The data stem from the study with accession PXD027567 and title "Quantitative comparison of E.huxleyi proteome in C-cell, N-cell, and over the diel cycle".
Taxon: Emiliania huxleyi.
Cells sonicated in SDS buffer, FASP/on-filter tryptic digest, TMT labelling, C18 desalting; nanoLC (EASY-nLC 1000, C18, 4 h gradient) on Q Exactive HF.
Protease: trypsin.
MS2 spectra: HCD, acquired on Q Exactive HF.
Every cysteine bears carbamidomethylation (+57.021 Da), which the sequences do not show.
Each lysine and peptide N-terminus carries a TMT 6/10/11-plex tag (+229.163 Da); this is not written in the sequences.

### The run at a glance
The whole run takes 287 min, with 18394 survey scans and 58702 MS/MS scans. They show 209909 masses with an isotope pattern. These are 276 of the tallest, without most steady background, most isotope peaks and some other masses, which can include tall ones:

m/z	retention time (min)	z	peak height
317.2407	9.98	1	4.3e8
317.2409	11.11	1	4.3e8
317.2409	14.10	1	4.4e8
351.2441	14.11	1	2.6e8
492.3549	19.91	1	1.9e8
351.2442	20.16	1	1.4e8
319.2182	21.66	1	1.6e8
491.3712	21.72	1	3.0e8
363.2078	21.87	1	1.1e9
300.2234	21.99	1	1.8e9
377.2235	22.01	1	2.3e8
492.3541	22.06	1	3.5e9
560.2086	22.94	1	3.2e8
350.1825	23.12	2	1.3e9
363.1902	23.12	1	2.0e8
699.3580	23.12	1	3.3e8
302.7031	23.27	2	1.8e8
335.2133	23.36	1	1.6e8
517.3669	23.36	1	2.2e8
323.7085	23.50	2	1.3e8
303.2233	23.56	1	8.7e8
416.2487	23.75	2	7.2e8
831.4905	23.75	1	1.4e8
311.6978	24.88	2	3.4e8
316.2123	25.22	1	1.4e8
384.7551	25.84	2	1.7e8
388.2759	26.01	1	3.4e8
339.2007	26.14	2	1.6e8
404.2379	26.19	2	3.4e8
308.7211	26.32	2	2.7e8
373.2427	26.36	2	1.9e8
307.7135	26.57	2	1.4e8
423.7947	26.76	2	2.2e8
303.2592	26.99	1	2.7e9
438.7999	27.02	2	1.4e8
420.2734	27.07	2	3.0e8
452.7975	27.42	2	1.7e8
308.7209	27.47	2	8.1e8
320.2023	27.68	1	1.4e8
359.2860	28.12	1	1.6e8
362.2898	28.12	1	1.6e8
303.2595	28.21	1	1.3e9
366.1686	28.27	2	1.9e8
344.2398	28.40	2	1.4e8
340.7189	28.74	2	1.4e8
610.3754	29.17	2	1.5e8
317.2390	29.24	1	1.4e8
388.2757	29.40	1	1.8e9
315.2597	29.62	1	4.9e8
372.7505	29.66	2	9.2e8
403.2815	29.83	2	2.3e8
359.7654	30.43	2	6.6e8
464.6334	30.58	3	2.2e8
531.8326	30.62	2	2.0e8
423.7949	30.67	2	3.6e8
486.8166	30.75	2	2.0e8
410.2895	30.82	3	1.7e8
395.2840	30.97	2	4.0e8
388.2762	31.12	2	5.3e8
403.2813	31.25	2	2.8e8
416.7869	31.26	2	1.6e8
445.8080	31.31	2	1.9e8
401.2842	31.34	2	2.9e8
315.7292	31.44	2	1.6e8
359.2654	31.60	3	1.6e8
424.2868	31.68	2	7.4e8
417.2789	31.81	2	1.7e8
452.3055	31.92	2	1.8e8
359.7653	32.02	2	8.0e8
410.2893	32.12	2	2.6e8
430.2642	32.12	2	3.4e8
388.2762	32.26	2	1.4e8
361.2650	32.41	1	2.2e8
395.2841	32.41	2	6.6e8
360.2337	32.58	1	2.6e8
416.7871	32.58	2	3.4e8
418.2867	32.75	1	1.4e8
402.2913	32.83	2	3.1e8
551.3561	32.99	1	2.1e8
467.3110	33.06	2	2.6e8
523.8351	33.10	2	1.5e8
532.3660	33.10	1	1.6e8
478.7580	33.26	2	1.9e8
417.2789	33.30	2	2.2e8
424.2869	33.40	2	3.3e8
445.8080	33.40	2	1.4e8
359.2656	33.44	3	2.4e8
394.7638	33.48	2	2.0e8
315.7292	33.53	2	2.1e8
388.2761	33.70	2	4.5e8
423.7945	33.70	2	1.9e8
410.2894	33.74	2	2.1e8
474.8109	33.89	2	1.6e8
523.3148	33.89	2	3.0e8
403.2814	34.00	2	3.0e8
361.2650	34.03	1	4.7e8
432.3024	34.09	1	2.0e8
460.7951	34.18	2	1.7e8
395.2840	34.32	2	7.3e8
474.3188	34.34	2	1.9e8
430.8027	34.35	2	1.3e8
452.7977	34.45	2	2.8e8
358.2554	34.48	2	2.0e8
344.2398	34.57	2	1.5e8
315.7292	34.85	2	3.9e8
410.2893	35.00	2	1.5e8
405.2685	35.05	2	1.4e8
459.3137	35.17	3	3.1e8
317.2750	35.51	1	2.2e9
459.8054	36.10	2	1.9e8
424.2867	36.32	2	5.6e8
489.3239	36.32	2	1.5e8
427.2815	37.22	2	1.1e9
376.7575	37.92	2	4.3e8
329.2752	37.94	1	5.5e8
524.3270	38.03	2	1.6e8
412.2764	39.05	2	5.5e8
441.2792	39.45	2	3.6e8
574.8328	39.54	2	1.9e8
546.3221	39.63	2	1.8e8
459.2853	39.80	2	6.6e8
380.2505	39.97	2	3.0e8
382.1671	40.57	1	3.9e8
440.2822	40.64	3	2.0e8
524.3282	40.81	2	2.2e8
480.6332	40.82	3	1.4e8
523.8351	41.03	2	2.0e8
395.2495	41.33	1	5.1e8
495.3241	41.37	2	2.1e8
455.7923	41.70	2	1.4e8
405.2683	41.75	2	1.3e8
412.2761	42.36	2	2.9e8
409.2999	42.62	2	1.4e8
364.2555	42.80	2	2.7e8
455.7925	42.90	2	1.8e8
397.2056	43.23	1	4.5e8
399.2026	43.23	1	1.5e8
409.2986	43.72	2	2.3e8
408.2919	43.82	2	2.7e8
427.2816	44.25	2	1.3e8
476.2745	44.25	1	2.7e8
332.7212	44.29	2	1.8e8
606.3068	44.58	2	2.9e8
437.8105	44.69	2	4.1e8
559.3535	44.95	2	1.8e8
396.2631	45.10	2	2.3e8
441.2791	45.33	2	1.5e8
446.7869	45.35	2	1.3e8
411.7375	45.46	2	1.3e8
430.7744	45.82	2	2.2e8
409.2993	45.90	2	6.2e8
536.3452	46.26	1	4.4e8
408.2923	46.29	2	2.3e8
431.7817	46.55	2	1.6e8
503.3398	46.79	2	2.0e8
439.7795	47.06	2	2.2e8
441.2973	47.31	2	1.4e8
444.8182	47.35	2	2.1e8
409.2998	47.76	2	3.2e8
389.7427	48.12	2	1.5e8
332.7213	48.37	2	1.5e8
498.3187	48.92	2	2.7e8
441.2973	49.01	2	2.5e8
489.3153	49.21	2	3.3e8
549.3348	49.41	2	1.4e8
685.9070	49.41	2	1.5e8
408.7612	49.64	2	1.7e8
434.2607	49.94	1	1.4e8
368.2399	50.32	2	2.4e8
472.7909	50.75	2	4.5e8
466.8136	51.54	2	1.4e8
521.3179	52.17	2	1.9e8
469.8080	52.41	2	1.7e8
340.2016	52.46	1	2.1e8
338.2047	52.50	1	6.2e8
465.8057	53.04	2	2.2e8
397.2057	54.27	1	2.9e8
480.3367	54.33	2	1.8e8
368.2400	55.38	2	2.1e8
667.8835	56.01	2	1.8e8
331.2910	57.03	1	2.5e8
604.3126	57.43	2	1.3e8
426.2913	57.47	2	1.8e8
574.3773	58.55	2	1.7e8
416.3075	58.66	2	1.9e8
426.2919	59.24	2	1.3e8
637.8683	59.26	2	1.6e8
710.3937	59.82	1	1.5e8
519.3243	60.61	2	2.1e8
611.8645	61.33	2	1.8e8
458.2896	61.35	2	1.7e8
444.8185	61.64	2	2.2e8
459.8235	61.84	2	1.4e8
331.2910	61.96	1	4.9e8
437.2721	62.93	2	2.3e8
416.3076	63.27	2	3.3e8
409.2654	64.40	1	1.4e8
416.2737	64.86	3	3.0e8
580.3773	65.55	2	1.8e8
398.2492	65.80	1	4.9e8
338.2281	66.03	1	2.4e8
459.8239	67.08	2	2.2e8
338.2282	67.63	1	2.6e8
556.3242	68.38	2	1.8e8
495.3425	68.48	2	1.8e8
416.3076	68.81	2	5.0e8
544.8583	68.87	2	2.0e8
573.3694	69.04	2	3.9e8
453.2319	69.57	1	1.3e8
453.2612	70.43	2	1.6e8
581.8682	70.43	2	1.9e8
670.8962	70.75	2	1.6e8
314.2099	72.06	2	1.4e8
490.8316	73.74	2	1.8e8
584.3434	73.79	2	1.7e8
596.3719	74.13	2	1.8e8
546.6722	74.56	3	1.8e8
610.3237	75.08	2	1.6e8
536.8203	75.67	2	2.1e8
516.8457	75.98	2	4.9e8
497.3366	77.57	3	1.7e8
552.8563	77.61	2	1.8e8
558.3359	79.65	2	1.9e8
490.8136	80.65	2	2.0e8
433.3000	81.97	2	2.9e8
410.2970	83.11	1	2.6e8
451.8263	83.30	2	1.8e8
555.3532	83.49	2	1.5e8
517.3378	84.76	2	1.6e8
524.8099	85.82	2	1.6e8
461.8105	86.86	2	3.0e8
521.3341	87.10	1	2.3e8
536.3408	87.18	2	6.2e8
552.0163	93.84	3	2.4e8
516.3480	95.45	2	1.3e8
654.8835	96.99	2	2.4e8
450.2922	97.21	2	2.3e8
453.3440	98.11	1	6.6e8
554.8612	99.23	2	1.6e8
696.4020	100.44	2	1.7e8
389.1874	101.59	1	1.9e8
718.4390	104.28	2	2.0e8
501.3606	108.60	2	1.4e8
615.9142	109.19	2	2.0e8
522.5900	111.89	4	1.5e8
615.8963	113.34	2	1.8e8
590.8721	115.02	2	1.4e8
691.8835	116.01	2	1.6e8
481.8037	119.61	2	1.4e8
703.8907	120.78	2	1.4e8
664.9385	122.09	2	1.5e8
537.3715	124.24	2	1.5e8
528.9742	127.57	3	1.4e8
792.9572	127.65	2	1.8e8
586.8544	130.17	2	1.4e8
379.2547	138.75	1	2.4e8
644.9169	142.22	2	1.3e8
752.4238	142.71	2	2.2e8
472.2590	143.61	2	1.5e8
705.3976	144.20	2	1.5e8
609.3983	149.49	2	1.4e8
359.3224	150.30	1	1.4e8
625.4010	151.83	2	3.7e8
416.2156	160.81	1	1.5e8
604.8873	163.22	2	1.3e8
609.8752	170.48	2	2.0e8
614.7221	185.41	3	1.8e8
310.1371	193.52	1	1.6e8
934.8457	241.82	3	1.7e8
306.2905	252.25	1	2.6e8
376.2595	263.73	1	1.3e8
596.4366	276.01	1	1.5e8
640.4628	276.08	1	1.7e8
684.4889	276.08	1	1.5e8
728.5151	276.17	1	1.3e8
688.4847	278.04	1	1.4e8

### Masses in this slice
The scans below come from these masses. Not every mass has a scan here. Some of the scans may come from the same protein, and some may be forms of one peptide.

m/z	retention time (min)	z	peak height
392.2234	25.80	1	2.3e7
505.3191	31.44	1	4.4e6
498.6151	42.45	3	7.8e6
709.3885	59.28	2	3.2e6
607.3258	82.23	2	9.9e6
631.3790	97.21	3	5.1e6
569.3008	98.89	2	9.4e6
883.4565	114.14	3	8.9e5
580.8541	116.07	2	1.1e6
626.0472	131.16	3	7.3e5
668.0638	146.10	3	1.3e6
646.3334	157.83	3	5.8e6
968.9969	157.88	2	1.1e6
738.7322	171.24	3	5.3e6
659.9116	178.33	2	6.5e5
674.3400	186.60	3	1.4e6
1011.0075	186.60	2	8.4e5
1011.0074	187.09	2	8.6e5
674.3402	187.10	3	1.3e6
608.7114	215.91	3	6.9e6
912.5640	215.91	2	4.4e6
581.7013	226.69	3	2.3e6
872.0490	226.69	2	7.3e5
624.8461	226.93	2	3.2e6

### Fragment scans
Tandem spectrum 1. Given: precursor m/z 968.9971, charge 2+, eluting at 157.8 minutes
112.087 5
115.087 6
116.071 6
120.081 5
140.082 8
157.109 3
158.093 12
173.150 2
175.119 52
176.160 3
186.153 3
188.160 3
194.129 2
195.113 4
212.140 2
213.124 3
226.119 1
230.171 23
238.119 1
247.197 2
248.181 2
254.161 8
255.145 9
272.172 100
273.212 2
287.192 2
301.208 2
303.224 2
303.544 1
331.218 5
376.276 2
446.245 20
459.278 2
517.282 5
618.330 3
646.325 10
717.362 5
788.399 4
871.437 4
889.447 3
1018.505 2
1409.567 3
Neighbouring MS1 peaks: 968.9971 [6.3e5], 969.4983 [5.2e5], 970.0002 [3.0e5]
Fragment assignments:
ion	m/z
y1	175.119
y2	272.172
b1	331.218
b2	446.245
b3	517.282
b4	646.325
b5	717.362
b6	788.399
b7	889.447
y1-H2O	157.109
y1-NH3	158.093
y2-H2O	254.161
y2-NH3	255.145
b7-H2O	871.437
b8-H2O	1018.505
a1	303.224
a4	618.330
imm R-NH3	112.087
imm F	120.081
whole tag	230.171
Candidate: TDAEAATFISSNIDPR
Certainty: 99%

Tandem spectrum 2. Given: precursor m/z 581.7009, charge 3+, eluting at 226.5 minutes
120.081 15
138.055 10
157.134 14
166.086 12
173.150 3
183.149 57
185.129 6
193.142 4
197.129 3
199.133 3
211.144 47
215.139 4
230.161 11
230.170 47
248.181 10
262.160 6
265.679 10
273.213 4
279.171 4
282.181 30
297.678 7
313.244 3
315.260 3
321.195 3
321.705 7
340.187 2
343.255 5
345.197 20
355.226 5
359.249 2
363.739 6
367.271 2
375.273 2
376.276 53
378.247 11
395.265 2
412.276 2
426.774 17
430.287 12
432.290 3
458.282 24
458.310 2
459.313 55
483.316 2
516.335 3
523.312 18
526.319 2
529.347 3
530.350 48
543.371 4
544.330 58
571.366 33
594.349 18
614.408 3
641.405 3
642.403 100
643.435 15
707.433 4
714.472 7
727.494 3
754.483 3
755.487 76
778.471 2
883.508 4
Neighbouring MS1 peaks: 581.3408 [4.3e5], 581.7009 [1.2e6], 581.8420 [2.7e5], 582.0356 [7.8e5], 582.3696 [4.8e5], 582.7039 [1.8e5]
Fragment assignments:
ion	m/z
y1	376.276
y2	523.312
y2 2+	262.160
y3	594.349
y3 2+	297.678
y4	707.433
y5	778.471
b1	345.197
b2	458.282
b3	571.366
b4	642.403
b5	755.487
y1-NH3	359.249
y2-CH4SO	459.313
y2-CH4SO 2+	230.161
y3-CH4SO	530.350
y3-CH4SO 2+	265.679
y4-CH4SO	643.435
y5-CH4SO	714.472
a2	430.287
a3	543.371
a4	614.408
a5	727.494
int ALP	282.181
int IALP	395.265
whole tag	230.170
Candidate: DIIALPLALAM[Oxidation]K
Certainty: 99%

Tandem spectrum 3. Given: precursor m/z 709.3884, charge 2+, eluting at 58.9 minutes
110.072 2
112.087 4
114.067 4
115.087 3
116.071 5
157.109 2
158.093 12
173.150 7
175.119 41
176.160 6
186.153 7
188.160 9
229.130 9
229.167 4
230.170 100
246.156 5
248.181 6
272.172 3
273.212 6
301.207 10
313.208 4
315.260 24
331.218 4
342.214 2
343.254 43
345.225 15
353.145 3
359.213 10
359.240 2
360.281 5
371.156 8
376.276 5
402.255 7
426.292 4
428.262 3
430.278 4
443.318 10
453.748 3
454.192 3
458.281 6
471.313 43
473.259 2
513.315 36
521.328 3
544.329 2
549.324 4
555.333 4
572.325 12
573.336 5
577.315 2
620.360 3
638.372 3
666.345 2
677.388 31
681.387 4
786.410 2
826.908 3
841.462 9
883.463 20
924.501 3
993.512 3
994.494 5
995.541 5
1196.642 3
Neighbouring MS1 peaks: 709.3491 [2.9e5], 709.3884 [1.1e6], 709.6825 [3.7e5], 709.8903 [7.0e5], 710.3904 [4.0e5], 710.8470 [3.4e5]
Fragment assignments:
ion	m/z
y1	175.119
y2	246.156
y3	359.240
y4	430.278
y5	577.315
b1	343.254
b2	471.313
b6	841.462
y1-H2O	157.109
y1-NH3	158.093
y2-NH3	229.130
y3-NH3	342.214
y5-CH4SO	513.315
y8-CH4SO	786.410
y9-CH4SO	883.463
b7-CH4SO	924.501
b8-CH4SO	995.541
a1	315.260
a2	443.318
prec-CH4SO 2+	677.388
int PGTD	371.156
imm R-NH3	112.087
whole tag	230.170
Candidate: LQPGTDM[Oxidation]AIAR
Certainty: 99%

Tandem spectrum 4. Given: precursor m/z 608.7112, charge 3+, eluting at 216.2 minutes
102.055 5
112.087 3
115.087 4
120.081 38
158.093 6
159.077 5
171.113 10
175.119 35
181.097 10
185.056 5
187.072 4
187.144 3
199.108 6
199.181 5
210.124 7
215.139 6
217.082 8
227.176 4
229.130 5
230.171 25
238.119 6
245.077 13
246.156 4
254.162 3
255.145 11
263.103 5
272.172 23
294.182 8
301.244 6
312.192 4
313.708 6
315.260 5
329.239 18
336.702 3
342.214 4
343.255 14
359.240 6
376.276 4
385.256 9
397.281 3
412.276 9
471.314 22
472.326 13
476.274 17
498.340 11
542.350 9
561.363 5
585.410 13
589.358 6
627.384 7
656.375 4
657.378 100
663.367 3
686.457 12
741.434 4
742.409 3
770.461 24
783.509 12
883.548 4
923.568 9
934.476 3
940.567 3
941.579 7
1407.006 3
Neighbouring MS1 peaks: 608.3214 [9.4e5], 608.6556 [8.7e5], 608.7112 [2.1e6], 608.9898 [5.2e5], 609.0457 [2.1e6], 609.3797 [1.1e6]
Fragment assignments:
ion	m/z
y1	175.119
y2	246.156
y3	359.240
y4	472.326
y5	585.410
y6	686.457
y7	783.509
y9	941.579
y14 2+	741.434
b1	343.255
b2	471.314
b3	542.350
b4	657.378
b5	770.461
b6	883.548
b7	940.567
y1-NH3	158.093
y2-NH3	229.130
y3-NH3	342.214
y9-H2O	923.568
a1	315.260
int GT	159.077
int LG	171.113
int TP-H2O	181.097
int AD	187.072
int TL-CO	187.144
int TP	199.108
int IL-CO	199.181
int TL	215.139
int IL	227.176
int PTL-H2O	294.182
int PTL	312.192
imm R-NH3	112.087
whole tag	230.171
Candidate: LQADILGTPTLIIAR
Certainty: 99%
Another precursor seems to contribute: VM[Oxidation]ITDEFDELLPR (3+), giving y2 272.172, y3 385.256, b2 476.274, y4 498.340, b3 589.358, y5 627.384, y6 742.409, b6 934.476

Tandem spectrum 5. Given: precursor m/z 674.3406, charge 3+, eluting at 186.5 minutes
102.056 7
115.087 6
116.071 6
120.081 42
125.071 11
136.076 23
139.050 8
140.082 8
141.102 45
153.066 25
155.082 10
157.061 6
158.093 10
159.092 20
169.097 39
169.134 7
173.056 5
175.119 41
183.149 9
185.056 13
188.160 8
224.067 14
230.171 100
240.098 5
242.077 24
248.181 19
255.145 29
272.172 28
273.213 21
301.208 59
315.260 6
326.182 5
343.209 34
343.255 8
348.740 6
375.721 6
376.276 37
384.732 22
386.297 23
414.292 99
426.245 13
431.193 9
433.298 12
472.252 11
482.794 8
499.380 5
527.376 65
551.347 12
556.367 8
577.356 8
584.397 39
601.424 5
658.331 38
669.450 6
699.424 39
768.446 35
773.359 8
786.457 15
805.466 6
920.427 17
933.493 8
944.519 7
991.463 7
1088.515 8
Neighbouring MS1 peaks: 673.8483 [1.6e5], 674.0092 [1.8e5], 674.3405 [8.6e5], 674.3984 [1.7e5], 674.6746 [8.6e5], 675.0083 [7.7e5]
Fragment assignments:
ion	m/z
y1	175.119
y2	272.172
y3	343.209
y4	472.252
y5	658.331
y6	773.359
y7	920.427
y8	991.463
y9	1088.515
b1	301.208
b2	414.292
b3	527.376
b4	584.397
b5	699.424
b6	786.457
b7	933.493
y1-NH3	158.093
y2-NH3	255.145
y3-NH3	326.182
b6-H2O	768.446
a1	273.213
a2	386.297
a3	499.380
int PA-CO	141.102
int PA	169.097
int GD	173.056
int PAFD	431.193
imm E	102.056
imm F	120.081
imm W	159.092
whole tag	230.171
Candidate: AILGDSM[Oxidation]PAFDWEAPR
Certainty: 99%

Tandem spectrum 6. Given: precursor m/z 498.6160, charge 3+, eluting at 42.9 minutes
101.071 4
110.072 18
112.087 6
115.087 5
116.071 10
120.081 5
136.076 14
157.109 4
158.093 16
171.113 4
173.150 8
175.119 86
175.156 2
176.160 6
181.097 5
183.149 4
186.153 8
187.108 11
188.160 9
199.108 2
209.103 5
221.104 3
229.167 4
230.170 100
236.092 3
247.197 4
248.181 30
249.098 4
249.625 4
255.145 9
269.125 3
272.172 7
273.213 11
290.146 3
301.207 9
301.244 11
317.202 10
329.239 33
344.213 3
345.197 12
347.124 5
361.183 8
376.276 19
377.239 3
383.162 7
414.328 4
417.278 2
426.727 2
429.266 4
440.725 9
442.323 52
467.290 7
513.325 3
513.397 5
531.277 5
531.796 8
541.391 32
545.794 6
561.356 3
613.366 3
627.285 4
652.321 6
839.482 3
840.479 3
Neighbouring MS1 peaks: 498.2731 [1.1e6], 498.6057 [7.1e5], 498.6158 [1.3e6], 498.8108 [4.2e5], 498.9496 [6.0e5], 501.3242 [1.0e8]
Fragment assignments:
ion	m/z
y1	175.119
y2	290.146
y3	361.183
y3 2+	181.097
y4 2+	249.625
y5	627.285
b1	329.239
b2	442.323
b3	541.391
y1-H2O	157.109
y1-NH3	158.093
a1	301.244
a2	414.328
a3	513.397
int PT-CO	171.113
int PT	199.108
int HA	209.103
imm Q	101.071
imm H	110.072
imm R-NH3	112.087
whole tag	230.170
Candidate: VLVPTQEHADR
Certainty: 99%

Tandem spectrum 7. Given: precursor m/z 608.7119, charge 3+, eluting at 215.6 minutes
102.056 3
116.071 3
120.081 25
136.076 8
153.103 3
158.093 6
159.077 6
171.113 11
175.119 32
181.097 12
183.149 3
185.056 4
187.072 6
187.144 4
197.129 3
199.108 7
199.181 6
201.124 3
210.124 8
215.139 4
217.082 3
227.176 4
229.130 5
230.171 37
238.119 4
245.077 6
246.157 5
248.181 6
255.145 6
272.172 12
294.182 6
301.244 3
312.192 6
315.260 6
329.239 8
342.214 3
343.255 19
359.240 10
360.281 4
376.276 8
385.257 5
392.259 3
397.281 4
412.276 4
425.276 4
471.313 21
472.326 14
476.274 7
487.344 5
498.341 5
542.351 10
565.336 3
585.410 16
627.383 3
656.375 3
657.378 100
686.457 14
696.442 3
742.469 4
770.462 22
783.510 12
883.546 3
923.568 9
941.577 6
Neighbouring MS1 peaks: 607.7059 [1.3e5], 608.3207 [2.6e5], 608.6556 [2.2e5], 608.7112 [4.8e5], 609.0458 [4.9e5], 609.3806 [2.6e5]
Same precursor as scan 4. The peaks in common include scan 4's y1, y2, y3, y4, y5, y6, y7 and y9.
Fragment assignments:
ion	m/z
y1	175.119
y2	246.157
y3	359.240
y4	472.326
y5	585.410
y6	686.457
y7	783.510
y7 2+	392.259
y9	941.577
b1	343.255
b2	471.313
b3	542.351
b4	657.378
b5	770.462
b6	883.546
y1-NH3	158.093
y2-NH3	229.130
y3-NH3	342.214
y9-H2O	923.568
a1	315.260
a5	742.469
int GT	159.077
int LG	171.113
int TP-H2O	181.097
int AD	187.072
int TL-CO	187.144
int TL-H2O	197.129
int TP	199.108
int IL-CO	199.181
int TL	215.139
int IL	227.176
int PTL-H2O	294.182
int PTL	312.192
int PTLI	425.276
whole tag	230.171
Candidate: LQADILGTPTLIIAR
Certainty: 99%

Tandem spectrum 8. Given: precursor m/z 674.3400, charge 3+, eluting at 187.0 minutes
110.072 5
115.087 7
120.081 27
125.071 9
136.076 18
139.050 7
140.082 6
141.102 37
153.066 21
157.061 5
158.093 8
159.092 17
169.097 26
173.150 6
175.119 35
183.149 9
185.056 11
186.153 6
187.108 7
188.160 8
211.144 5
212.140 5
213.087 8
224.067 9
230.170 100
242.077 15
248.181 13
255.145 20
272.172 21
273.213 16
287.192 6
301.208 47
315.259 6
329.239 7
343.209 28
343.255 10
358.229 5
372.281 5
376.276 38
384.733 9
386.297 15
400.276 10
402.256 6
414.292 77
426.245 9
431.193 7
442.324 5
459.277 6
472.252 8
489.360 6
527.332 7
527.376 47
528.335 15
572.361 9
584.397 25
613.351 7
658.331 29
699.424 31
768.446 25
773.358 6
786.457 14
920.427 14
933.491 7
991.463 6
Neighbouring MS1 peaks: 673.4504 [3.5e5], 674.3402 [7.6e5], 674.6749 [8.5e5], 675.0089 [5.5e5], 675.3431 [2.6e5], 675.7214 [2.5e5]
The same precursor as scan 5. Shared peaks include that scan's y1, y2, y3, y4, y5, y6, y7 and y8.
Fragment assignments:
ion	m/z
y1	175.119
y2	272.172
y3	343.209
y4	472.252
y5	658.331
y6	773.358
y7	920.427
y8	991.463
b1	301.208
b2	414.292
b3	527.376
b4	584.397
b5	699.424
b6	786.457
b7	933.491
y1-NH3	158.093
y2-NH3	255.145
b6-H2O	768.446
a1	273.213
a2	386.297
int PA-CO	141.102
int PA	169.097
int PAFD	431.193
imm F	120.081
imm W	159.092
whole tag	230.170
Candidate: AILGDSM[Oxidation]PAFDWEAPR
Certainty: 99%

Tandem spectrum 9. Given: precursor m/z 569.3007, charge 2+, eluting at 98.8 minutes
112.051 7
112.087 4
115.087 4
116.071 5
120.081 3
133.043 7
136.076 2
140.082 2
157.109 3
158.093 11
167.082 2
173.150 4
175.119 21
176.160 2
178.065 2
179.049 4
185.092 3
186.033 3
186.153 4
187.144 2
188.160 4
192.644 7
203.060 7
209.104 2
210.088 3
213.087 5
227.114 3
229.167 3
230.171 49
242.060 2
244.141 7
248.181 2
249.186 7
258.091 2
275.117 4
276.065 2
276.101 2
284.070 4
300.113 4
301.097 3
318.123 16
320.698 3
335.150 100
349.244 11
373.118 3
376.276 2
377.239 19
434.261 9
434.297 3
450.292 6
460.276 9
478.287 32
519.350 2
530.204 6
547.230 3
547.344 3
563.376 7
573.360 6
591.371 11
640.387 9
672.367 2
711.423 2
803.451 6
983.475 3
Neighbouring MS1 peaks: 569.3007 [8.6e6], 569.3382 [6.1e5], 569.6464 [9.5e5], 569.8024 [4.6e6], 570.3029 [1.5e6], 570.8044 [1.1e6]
Fragment assignments:
ion	m/z
y1	175.119
y2	335.150
y4	547.230
b1	377.239
b2	478.287
b3	591.371
b5	803.451
y1-H2O	157.109
y1-NH3	158.093
y2-NH3	318.123
y4-NH3	530.204
b2-H2O	460.276
b3-H2O	573.360
a1	349.244
a2	450.292
a3	563.376
int PD-CO	185.092
int PD	213.087
int DC	276.065
int PDC	373.118
imm R-NH3	112.087
imm F	120.081
imm C(cam)	133.043
whole tag	230.171
Candidate: FTIPDCR
Certainty: 95%

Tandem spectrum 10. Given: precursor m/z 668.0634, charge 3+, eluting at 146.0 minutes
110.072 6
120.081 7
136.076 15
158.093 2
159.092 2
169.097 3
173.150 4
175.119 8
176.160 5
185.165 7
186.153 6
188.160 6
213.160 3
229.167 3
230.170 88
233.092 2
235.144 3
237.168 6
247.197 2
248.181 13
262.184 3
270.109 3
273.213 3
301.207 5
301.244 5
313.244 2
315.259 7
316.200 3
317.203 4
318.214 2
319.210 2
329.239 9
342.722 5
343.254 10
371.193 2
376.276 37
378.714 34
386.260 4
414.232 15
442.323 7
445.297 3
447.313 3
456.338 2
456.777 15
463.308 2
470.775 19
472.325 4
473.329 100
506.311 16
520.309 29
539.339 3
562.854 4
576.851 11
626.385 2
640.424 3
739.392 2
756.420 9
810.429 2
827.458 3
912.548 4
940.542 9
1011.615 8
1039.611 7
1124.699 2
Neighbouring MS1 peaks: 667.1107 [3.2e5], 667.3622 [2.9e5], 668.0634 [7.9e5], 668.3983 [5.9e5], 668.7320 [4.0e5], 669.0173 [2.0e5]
Fragment assignments:
ion	m/z
y1	376.276
y2	473.329
y2 2+	237.168
b5	756.420
b5 2+	378.714
b6	827.458
b6 2+	414.232
b7	940.542
b7 2+	470.775
b8	1039.611
b8 2+	520.309
b9 2+	576.851
b10 2+	626.385
b5-NH3	739.392
b6-NH3	810.429
a7	912.548
a8	1011.615
int LV-CO	185.165
int LV	213.160
int PGD	270.109
imm Y	136.076
whole tag	230.170
Candidate: TRPGDALVIVYDPK
Certainty: 99%

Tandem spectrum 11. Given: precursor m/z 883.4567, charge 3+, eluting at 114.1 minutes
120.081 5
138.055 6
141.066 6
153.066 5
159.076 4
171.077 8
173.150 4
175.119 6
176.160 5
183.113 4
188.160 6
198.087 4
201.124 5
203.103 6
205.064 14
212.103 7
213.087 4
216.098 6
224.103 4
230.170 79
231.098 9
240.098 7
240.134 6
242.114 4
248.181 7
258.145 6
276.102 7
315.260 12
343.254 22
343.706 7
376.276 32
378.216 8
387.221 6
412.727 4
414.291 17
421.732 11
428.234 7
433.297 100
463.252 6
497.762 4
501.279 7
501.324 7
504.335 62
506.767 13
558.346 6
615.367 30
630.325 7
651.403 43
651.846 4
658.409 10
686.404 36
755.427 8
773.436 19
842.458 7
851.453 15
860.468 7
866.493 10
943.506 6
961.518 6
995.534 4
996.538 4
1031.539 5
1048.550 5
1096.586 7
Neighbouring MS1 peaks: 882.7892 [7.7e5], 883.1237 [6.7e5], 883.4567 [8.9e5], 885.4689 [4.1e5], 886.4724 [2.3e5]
Fragment assignments:
ion	m/z
y1	376.276
y2	433.297
y3	504.335
y4	651.403
y6	866.493
y7	995.534
y8	1096.586
b1	343.254
b2	414.291
b3	501.324
b4	558.346
b5	615.367
b6	686.404
b7	773.436
b8	860.468
b9	961.518
b10	1048.550
b7-H2O	755.427
b8-H2O	842.458
b9-H2O	943.506
a1	315.260
a6	658.409
int AS-H2O	141.066
int AS	159.076
int VT-H2O	183.113
int SQ-H2O	198.087
int VT	201.124
int TE-CO	203.103
int M[Oxidation]G	205.064
int TE-H2O	213.087
int SQ	216.098
int TE	231.098
int GVT-H2O	240.134
int GVT	258.145
int AM[Oxidation]G	276.102
imm F	120.081
whole tag	230.170
y7 isotope	996.538
Candidate: IASGGASSTSAM[Oxidation]GAGVTESQFAGK with an M+2 precursor
Certainty: 99%

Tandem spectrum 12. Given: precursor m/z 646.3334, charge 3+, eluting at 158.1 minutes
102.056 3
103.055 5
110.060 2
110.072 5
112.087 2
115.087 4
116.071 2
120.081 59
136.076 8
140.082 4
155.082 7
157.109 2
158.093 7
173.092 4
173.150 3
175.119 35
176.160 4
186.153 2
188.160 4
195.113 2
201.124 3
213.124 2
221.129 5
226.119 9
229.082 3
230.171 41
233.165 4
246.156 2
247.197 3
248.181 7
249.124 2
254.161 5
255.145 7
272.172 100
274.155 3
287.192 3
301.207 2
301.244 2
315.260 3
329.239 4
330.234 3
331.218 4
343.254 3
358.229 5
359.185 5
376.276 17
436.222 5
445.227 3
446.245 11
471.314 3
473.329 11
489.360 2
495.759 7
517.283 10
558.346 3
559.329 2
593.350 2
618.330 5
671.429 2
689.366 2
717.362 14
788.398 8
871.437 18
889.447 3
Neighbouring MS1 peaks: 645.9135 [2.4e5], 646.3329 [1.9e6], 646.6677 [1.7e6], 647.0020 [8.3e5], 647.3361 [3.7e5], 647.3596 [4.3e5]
Same neutral mass as scan 1, in a different charge state and at about the same time. Shared peaks include scan 1's b1, b2, b3, b5, b6, b7, y1 and y2.
Fragment assignments:
ion	m/z
y1	175.119
y2	272.172
b1	331.218
b2	446.245
b3	517.283
b5	717.362
b6	788.398
b7	889.447
y1-H2O	157.109
y1-NH3	158.093
y2-H2O	254.161
y2-NH3	255.145
b7-H2O	871.437
a5	689.366
int AT-H2O	155.082
int AT	173.092
int IS	201.124
int TF-CO	221.129
int TF	249.124
imm E	102.056
imm R-NH3	112.087
imm F	120.081
whole tag	230.171
Candidate: TDAEAATFISSNIDPR
Certainty: 99%

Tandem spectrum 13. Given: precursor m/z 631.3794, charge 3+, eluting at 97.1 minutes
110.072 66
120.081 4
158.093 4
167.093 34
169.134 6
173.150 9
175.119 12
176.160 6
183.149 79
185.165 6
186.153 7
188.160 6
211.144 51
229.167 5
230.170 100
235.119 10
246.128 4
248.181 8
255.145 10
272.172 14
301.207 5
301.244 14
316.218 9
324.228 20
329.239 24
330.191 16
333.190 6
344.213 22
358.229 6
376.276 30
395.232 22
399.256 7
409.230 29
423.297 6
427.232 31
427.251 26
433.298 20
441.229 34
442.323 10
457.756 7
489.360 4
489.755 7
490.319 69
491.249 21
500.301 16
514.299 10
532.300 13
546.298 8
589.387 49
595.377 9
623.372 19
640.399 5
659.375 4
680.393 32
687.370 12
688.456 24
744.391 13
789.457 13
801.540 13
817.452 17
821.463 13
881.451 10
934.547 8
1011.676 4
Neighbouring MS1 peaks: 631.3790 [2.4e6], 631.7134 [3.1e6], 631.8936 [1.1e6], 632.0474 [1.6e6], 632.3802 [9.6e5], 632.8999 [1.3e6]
Fragment assignments:
ion	m/z
y1	376.276
y2	433.298
y3	490.319
y4	589.387
y5	688.456
y6	801.540
y8	1011.676
b1	344.213
b2	491.249
b4	687.370
b5	744.391
b6	881.451
b6 2+	441.229
b7 2+	489.755
b8 2+	546.298
b2-CH4SO	427.251
b4-CH4SO	623.372
b5-CH4SO	680.393
b6-CH4SO	817.452
a1	316.218
a4	659.375
int PII	324.228
int PIIV	423.297
imm H	110.072
whole tag	230.170
Candidate: NM[Oxidation]PVGHPIIVVGGK
Certainty: 99%

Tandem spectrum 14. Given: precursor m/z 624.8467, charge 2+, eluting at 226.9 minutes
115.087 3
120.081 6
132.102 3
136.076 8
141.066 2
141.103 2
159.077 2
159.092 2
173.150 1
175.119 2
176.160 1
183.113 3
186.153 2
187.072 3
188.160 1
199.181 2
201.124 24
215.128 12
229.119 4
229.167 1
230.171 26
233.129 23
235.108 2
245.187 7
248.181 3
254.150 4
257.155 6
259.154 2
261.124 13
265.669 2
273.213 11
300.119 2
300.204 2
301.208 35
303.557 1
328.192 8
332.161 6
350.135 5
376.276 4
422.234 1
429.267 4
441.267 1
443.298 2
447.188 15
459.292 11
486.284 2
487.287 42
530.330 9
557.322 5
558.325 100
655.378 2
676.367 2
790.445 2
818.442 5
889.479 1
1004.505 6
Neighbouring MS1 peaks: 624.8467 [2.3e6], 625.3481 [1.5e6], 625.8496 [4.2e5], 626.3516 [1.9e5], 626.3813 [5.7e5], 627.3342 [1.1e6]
Fragment assignments:
ion	m/z
y1	132.102
y2	245.187
b1	301.208
b2	487.287
b3	558.325
b4	655.378
b5	818.442
b6	889.479
b7	1004.505
a1	273.213
a2	459.292
a3	530.330
a5	790.445
int AD-CO	159.077
int AD	187.072
int DL-CO	201.124
int DL	229.119
int PY-CO	233.129
int YA	235.108
int PY	261.124
int APY	332.161
int YAD	350.135
int PYAD	447.188
imm Y	136.076
imm W	159.092
whole tag	230.171
Candidate: AWAPYADLL
Certainty: 99%

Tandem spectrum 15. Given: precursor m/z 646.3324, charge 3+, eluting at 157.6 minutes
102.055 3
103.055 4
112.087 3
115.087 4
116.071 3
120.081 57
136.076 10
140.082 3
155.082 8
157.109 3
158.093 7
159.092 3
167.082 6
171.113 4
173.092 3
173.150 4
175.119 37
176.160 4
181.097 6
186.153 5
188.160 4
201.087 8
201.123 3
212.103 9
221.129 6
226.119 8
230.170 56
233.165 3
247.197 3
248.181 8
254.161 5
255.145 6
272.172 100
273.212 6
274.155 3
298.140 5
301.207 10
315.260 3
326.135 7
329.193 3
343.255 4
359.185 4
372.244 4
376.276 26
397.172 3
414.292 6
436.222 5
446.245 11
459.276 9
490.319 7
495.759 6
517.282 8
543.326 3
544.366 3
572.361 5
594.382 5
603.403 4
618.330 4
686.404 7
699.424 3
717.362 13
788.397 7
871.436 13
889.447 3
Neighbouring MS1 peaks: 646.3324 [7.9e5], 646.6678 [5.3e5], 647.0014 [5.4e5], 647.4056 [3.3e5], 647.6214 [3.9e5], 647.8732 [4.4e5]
Same precursor as scan 12. The peaks in common include that scan's b2, b3, b5, b6, b7, y1 and y2.
Fragment assignments:
ion	m/z
y1	175.119
y2	272.172
b2	446.245
b3	517.282
b5	717.362
b6	788.397
b7	889.447
y1-H2O	157.109
y1-NH3	158.093
y2-H2O	254.161
y2-NH3	255.145
b7-H2O	871.436
int AT-H2O	155.082
int AT	173.092
int AE	201.087
int IS	201.123
imm E	102.055
imm R-NH3	112.087
imm F	120.081
whole tag	230.170
Candidate: TDAEAATFISSNIDPR
Certainty: 90%

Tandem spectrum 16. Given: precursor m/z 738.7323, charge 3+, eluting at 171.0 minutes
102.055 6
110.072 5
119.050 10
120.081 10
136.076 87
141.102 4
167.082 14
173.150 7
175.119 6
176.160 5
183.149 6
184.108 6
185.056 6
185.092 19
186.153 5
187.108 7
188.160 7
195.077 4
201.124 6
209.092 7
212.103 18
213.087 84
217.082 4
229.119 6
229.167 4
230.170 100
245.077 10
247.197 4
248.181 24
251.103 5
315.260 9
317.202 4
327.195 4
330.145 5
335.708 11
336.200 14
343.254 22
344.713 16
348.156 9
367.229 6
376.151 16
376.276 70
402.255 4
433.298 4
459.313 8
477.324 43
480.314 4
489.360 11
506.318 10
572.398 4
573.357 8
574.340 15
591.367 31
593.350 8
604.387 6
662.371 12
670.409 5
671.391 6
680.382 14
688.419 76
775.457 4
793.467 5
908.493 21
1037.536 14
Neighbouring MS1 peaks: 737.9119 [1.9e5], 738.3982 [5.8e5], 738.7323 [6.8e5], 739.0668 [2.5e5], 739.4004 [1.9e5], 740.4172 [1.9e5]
Fragment assignments:
ion	m/z
y1	376.276
y2	477.324
y3	591.367
y4	688.419
y4 2+	344.713
b1	343.254
b2	506.318
b3	593.350
b4	680.382
b5	793.467
b6	908.493
b7	1037.536
y2-H2O	459.313
y3-H2O	573.357
y3-NH3	574.340
y4-H2O	670.409
y4-NH3	671.391
y4-H2O 2+	335.708
y4-NH3 2+	336.200
b4-H2O	662.371
b5-H2O	775.457
a1	315.260
int PN-CO	184.108
int PD-CO	185.092
int SI	201.124
int PN	212.103
int PD	213.087
int DE-CO	217.082
int ID	229.119
int DE	245.077
int YS	251.103
int PDY	376.151
imm E	102.055
imm Y	136.076
whole tag	230.170
Candidate: IYSSIDEPDYLPNTK with an M+1 precursor
Certainty: 99%

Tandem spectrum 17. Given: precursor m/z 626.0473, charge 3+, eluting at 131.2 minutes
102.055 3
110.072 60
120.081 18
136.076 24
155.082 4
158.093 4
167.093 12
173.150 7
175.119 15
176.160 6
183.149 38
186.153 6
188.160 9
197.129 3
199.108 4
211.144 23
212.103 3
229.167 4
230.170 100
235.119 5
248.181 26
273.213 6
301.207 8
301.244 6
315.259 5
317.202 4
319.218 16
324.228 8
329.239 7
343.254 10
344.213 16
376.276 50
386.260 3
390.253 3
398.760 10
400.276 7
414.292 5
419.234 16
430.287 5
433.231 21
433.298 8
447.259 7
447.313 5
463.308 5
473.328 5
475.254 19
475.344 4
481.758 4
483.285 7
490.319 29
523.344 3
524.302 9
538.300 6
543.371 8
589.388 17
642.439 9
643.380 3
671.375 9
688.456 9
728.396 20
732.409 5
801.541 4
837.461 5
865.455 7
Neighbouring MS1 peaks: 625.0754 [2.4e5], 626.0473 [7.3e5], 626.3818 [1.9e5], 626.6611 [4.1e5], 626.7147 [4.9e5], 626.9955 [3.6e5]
Relative to scan 13, the neutral mass is about 16.00 Da lighter. Shared peaks include that scan's b1, y1, y2, y3, y4, y5 and y6. Shifted by that mass, divided by the ion's charge: scan 13's b2 to 475.254, b4 to 671.375, b5 to 728.396, b6 to 865.455, b6 2+ to 433.231.
Fragment assignments:
ion	m/z
y1	376.276
y2	433.298
y3	490.319
y4	589.388
y5	688.456
y6	801.541
b1	344.213
b2	475.254
b4	671.375
b5	728.396
b6	865.455
b6 2+	433.231
b7 2+	481.758
b8 2+	538.300
a2	447.259
a4	643.380
a6	837.461
int PII	324.228
imm H	110.072
whole tag	230.170
Candidate: NMPVGHPIIVVGGK
Certainty: 99%

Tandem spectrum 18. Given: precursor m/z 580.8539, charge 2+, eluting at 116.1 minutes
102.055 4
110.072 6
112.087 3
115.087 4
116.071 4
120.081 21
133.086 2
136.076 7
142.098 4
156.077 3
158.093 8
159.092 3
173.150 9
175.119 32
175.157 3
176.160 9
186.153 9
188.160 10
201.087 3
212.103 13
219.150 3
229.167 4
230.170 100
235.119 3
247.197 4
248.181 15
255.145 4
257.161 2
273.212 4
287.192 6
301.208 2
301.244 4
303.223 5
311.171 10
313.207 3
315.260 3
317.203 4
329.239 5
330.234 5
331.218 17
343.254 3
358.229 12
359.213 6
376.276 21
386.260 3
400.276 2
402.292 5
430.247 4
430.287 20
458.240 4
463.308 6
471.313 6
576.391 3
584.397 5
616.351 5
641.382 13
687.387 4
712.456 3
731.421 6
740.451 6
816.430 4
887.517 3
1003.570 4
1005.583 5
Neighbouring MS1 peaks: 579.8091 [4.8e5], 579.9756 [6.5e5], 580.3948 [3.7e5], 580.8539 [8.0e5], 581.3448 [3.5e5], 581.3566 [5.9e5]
Fragment assignments:
ion	m/z
y1	175.119
y6	731.421
b1	331.218
b2	430.287
b4	641.382
b5	740.451
b6	887.517
y1-NH3	158.093
y2-NH3	257.161
a1	303.223
a2	402.292
a5	712.456
int VPN	311.171
int PNVF	458.240
imm R-NH3	112.087
imm F	120.081
whole tag	230.170
Candidate: TVPNVFVR
Certainty: 85%
Could also be: anything else (15%)

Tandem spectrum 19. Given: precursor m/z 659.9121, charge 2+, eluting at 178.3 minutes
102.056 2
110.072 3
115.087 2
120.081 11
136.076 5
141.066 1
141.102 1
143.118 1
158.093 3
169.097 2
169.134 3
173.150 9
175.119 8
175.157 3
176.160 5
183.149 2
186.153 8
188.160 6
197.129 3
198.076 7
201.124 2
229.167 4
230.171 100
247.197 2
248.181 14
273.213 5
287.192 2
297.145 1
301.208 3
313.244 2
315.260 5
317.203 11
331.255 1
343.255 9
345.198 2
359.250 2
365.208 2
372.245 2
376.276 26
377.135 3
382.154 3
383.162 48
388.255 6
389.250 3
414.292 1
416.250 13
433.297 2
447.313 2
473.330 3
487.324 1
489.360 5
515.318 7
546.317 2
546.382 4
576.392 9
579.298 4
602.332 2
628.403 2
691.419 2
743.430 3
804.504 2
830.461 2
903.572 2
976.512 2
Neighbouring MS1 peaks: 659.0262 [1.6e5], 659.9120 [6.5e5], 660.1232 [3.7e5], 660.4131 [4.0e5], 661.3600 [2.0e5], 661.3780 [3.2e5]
Fragment assignments:
ion	m/z
y1	376.276
y2	489.360
y3	576.392
y4	691.419
y5	804.504
y6	903.572
b1	416.250
b2	515.318
b3	628.403
b4	743.430
b5	830.461
y1-NH3	359.250
a1	388.255
a2	487.324
whole tag	230.171
Candidate: WVIDSLK
Certainty: 99%

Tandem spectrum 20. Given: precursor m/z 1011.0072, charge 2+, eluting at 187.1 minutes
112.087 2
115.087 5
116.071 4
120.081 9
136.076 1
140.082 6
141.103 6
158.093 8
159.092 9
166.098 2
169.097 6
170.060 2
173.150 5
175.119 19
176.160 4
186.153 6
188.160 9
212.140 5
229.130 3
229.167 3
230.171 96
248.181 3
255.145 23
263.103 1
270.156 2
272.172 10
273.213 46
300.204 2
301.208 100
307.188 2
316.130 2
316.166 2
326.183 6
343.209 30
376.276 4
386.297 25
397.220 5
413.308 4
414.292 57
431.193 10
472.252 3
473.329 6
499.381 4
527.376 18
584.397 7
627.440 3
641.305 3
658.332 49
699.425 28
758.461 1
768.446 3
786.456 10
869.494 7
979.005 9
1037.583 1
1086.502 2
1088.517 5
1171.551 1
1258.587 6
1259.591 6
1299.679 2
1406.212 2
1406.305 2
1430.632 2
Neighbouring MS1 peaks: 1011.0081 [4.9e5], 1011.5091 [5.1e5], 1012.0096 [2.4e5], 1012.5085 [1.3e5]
Same neutral mass as scan 5, at another charge. Shared peaks include that scan's b5, b6, y1, y2, y3, y4, y5 and y9.
Fragment assignments:
ion	m/z
y1	175.119
y2	272.172
y3	343.209
y4	472.252
y5	658.332
y9	1088.517
b1	301.208
b2	414.292
b3	527.376
b4	584.397
b5	699.425
b6	786.456
y1-NH3	158.093
y2-NH3	255.145
y3-NH3	326.183
y5-NH3	641.305
y10-CH4SO	1171.551
y11-CH4SO	1258.587
y13-CH4SO	1430.632
b6-H2O	768.446
b7-CH4SO	869.494
b9-CH4SO	1037.583
b11-CH4SO	1299.679
a1	273.213
a2	386.297
a3	499.381
a6	758.461
prec-CH4SO 2+	979.005
int PA-CO	141.103
int PA	169.097
int FD	263.103
int WE	316.130
int PAF	316.166
int PAFD	431.193
imm R-NH3	112.087
imm F	120.081
imm W	159.092
whole tag	230.171
y11-CH4SO isotope	1259.591
Candidate: AILGDSM[Oxidation]PAFDWEAPR
Certainty: 99%

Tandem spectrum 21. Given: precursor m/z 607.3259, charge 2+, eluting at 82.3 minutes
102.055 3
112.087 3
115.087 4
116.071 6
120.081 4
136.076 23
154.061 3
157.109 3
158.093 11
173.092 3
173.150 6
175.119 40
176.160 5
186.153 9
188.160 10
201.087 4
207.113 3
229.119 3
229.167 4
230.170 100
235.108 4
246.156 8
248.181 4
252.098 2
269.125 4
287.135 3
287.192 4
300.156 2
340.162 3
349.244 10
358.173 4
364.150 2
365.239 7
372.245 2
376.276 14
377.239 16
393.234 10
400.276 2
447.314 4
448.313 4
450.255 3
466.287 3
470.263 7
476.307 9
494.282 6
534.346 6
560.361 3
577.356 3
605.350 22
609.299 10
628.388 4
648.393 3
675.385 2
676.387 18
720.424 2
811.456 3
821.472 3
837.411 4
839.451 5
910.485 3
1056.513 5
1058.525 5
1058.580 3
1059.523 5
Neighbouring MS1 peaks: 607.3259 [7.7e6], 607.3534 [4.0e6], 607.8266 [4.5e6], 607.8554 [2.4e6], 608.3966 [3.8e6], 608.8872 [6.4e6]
Fragment assignments:
ion	m/z
y1	175.119
y5	609.299
y7	837.411
b1	377.239
b2	476.307
b3	605.350
b4	676.387
b5	839.451
b6	910.485
y1-H2O	157.109
y1-NH3	158.093
y2-NH3	287.135
y3-NH3	358.173
a1	349.244
a2	448.313
a3	577.356
a4	648.393
a5	811.456
int VEA	300.156
int EAY	364.150
imm E	102.055
imm R-NH3	112.087
imm F	120.081
imm Y	136.076
whole tag	230.170
Candidate: FVEAYAER
Certainty: 99%

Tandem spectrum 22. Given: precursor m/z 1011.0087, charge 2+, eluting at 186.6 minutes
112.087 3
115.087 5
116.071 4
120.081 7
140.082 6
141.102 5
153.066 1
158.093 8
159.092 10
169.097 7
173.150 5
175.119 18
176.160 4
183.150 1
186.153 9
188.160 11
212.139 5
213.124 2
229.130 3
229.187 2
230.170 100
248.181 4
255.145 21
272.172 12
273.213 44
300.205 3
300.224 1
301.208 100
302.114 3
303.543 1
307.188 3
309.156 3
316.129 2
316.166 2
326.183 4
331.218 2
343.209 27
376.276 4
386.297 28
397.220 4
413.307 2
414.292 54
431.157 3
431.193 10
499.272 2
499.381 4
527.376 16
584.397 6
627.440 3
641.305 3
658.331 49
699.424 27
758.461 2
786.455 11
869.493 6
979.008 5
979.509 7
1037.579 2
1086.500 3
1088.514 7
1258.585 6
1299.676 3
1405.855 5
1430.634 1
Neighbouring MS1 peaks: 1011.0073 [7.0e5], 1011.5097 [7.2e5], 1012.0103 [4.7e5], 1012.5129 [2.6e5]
The same neutral mass as scan 5, in a different charge state and at about the same time. Recurring here: scan 5's b4, b5, b6, y1, y2, y3, y5 and y9.
Fragment assignments:
ion	m/z
y1	175.119
y2	272.172
y3	343.209
y5	658.331
y9	1088.514
b1	301.208
b2	414.292
b3	527.376
b4	584.397
b5	699.424
b6	786.455
y1-NH3	158.093
y2-NH3	255.145
y3-NH3	326.183
y5-NH3	641.305
y11-CH4SO	1258.585
y13-CH4SO	1430.634
b7-CH4SO	869.493
b9-CH4SO	1037.579
b11-CH4SO	1299.676
a1	273.213
a2	386.297
a3	499.381
a6	758.461
prec-CH4SO 2+	979.008
int PA-CO	141.102
int PA	169.097
int DW	302.114
int WE	316.129
int PAF	316.166
int DWE	431.157
int PAFD	431.193
imm R-NH3	112.087
imm F	120.081
imm W	159.092
whole tag	230.170
prec-CH4SO 2+ isotope	979.509
Candidate: AILGDSM[Oxidation]PAFDWEAPR
Certainty: 99%

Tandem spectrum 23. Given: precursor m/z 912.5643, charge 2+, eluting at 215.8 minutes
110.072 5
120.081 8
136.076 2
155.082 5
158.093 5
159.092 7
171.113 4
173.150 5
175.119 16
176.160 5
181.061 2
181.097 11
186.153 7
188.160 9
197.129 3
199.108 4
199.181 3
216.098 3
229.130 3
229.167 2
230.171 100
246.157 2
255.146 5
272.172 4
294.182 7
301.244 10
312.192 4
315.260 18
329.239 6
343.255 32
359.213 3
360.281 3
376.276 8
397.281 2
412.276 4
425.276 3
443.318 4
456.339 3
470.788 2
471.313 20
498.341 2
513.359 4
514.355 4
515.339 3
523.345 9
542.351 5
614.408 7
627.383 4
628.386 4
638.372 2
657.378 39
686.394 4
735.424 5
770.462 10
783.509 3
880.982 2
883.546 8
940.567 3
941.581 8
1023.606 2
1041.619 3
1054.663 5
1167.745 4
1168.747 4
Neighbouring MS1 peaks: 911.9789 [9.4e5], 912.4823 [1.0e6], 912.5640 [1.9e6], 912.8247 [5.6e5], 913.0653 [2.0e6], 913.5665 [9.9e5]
Same neutral mass as scan 7, in a different charge state and at about the same time. Recurring here: scan 7's b3, b4, b5, b6, y1, y2, y7 and y9.
Fragment assignments:
ion	m/z
y1	175.119
y2	246.157
y7	783.509
y9	941.581
y10	1054.663
y11	1167.745
b1	343.255
b2	471.313
b3	542.351
b4	657.378
b5	770.462
b6	883.546
b7	940.567
b8	1041.619
y1-NH3	158.093
y2-NH3	229.130
b8-H2O	1023.606
a1	315.260
a2	443.318
a3	514.355
int PTL-H2O	294.182
int PTL	312.192
int PTLI	425.276
whole tag	230.171
y11 isotope	1168.747
Candidate: LQADILGTPTLIIAR
Certainty: 99%

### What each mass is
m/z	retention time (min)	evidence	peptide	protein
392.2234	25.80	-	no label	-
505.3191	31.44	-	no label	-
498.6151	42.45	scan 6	VLVPTQEHADR	ICL1
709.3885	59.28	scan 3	LQPGTDM[Oxidation]AIAR	ICL1
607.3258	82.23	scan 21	FVEAYAER	ICL1
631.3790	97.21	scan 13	NM[Oxidation]PVGHPIIVVGGK	Sodium/calcium exchanger membrane region domain-containing protein (R1ET64)
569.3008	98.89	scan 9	FTIPDCR	Sodium/calcium exchanger membrane region domain-containing protein (R1ET64)
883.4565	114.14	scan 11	IASGGASSTSAM[Oxidation]GAGVTESQFAGK with an M+2 precursor	ICL1
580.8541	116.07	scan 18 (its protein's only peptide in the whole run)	TVPNVFVR	Putative glutaredoxin (R1B232) (rests on one peptide)
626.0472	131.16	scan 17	NMPVGHPIIVVGGK	Sodium/calcium exchanger membrane region domain-containing protein (R1ET64)
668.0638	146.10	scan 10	TRPGDALVIVYDPK	Nucleotidyl transferase domain-containing protein (R1E8E6)
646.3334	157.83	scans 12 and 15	TDAEAATFISSNIDPR	ICL1
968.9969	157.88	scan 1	TDAEAATFISSNIDPR	ICL1
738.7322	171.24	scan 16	IYSSIDEPDYLPNTK with an M+1 precursor	ICL1
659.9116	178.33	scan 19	WVIDSLK	Nucleotidyl transferase domain-containing protein (R1E8E6)
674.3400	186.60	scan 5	AILGDSM[Oxidation]PAFDWEAPR	ICL1
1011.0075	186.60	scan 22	AILGDSM[Oxidation]PAFDWEAPR	ICL1
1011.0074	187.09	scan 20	AILGDSM[Oxidation]PAFDWEAPR	ICL1
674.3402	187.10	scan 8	AILGDSM[Oxidation]PAFDWEAPR	ICL1
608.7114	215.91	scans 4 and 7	LQADILGTPTLIIAR	ICL1
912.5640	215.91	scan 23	LQADILGTPTLIIAR	ICL1
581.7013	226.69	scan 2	DIIALPLALAM[Oxidation]K	Sodium/calcium exchanger membrane region domain-containing protein (R1ET64)
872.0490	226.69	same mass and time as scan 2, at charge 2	DIIALPLALAM[Oxidation]K	Sodium/calcium exchanger membrane region domain-containing protein (R1ET64)
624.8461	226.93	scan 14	AWAPYADLL	ICL1

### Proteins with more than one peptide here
- Scans 1, 3, 4, 5, 6, 7, 8, 11, 12, 14, 15, 16, 20, 21, 22 and 23: 9 peptides of Isocitrate lyase (ICL1, R1C144). These scans cover residues 235-245, 251-281, 375-390, 398-408, 411-419, 499-506, 544-567 and 582-596 of its 605 residues.
- Scans 2, 9, 13 and 17: 3 peptides of Sodium/calcium exchanger membrane region domain-containing protein (EMIHUDRAFT_354606, R1ET64). These scans cover residues 38-56 and 216-229 of its 229 residues.
- Scans 10 and 19: 2 peptides of Nucleotidyl transferase domain-containing protein (EMIHUDRAFT_244338, R1E8E6). These scans cover residues 40-60 of its 341 residues.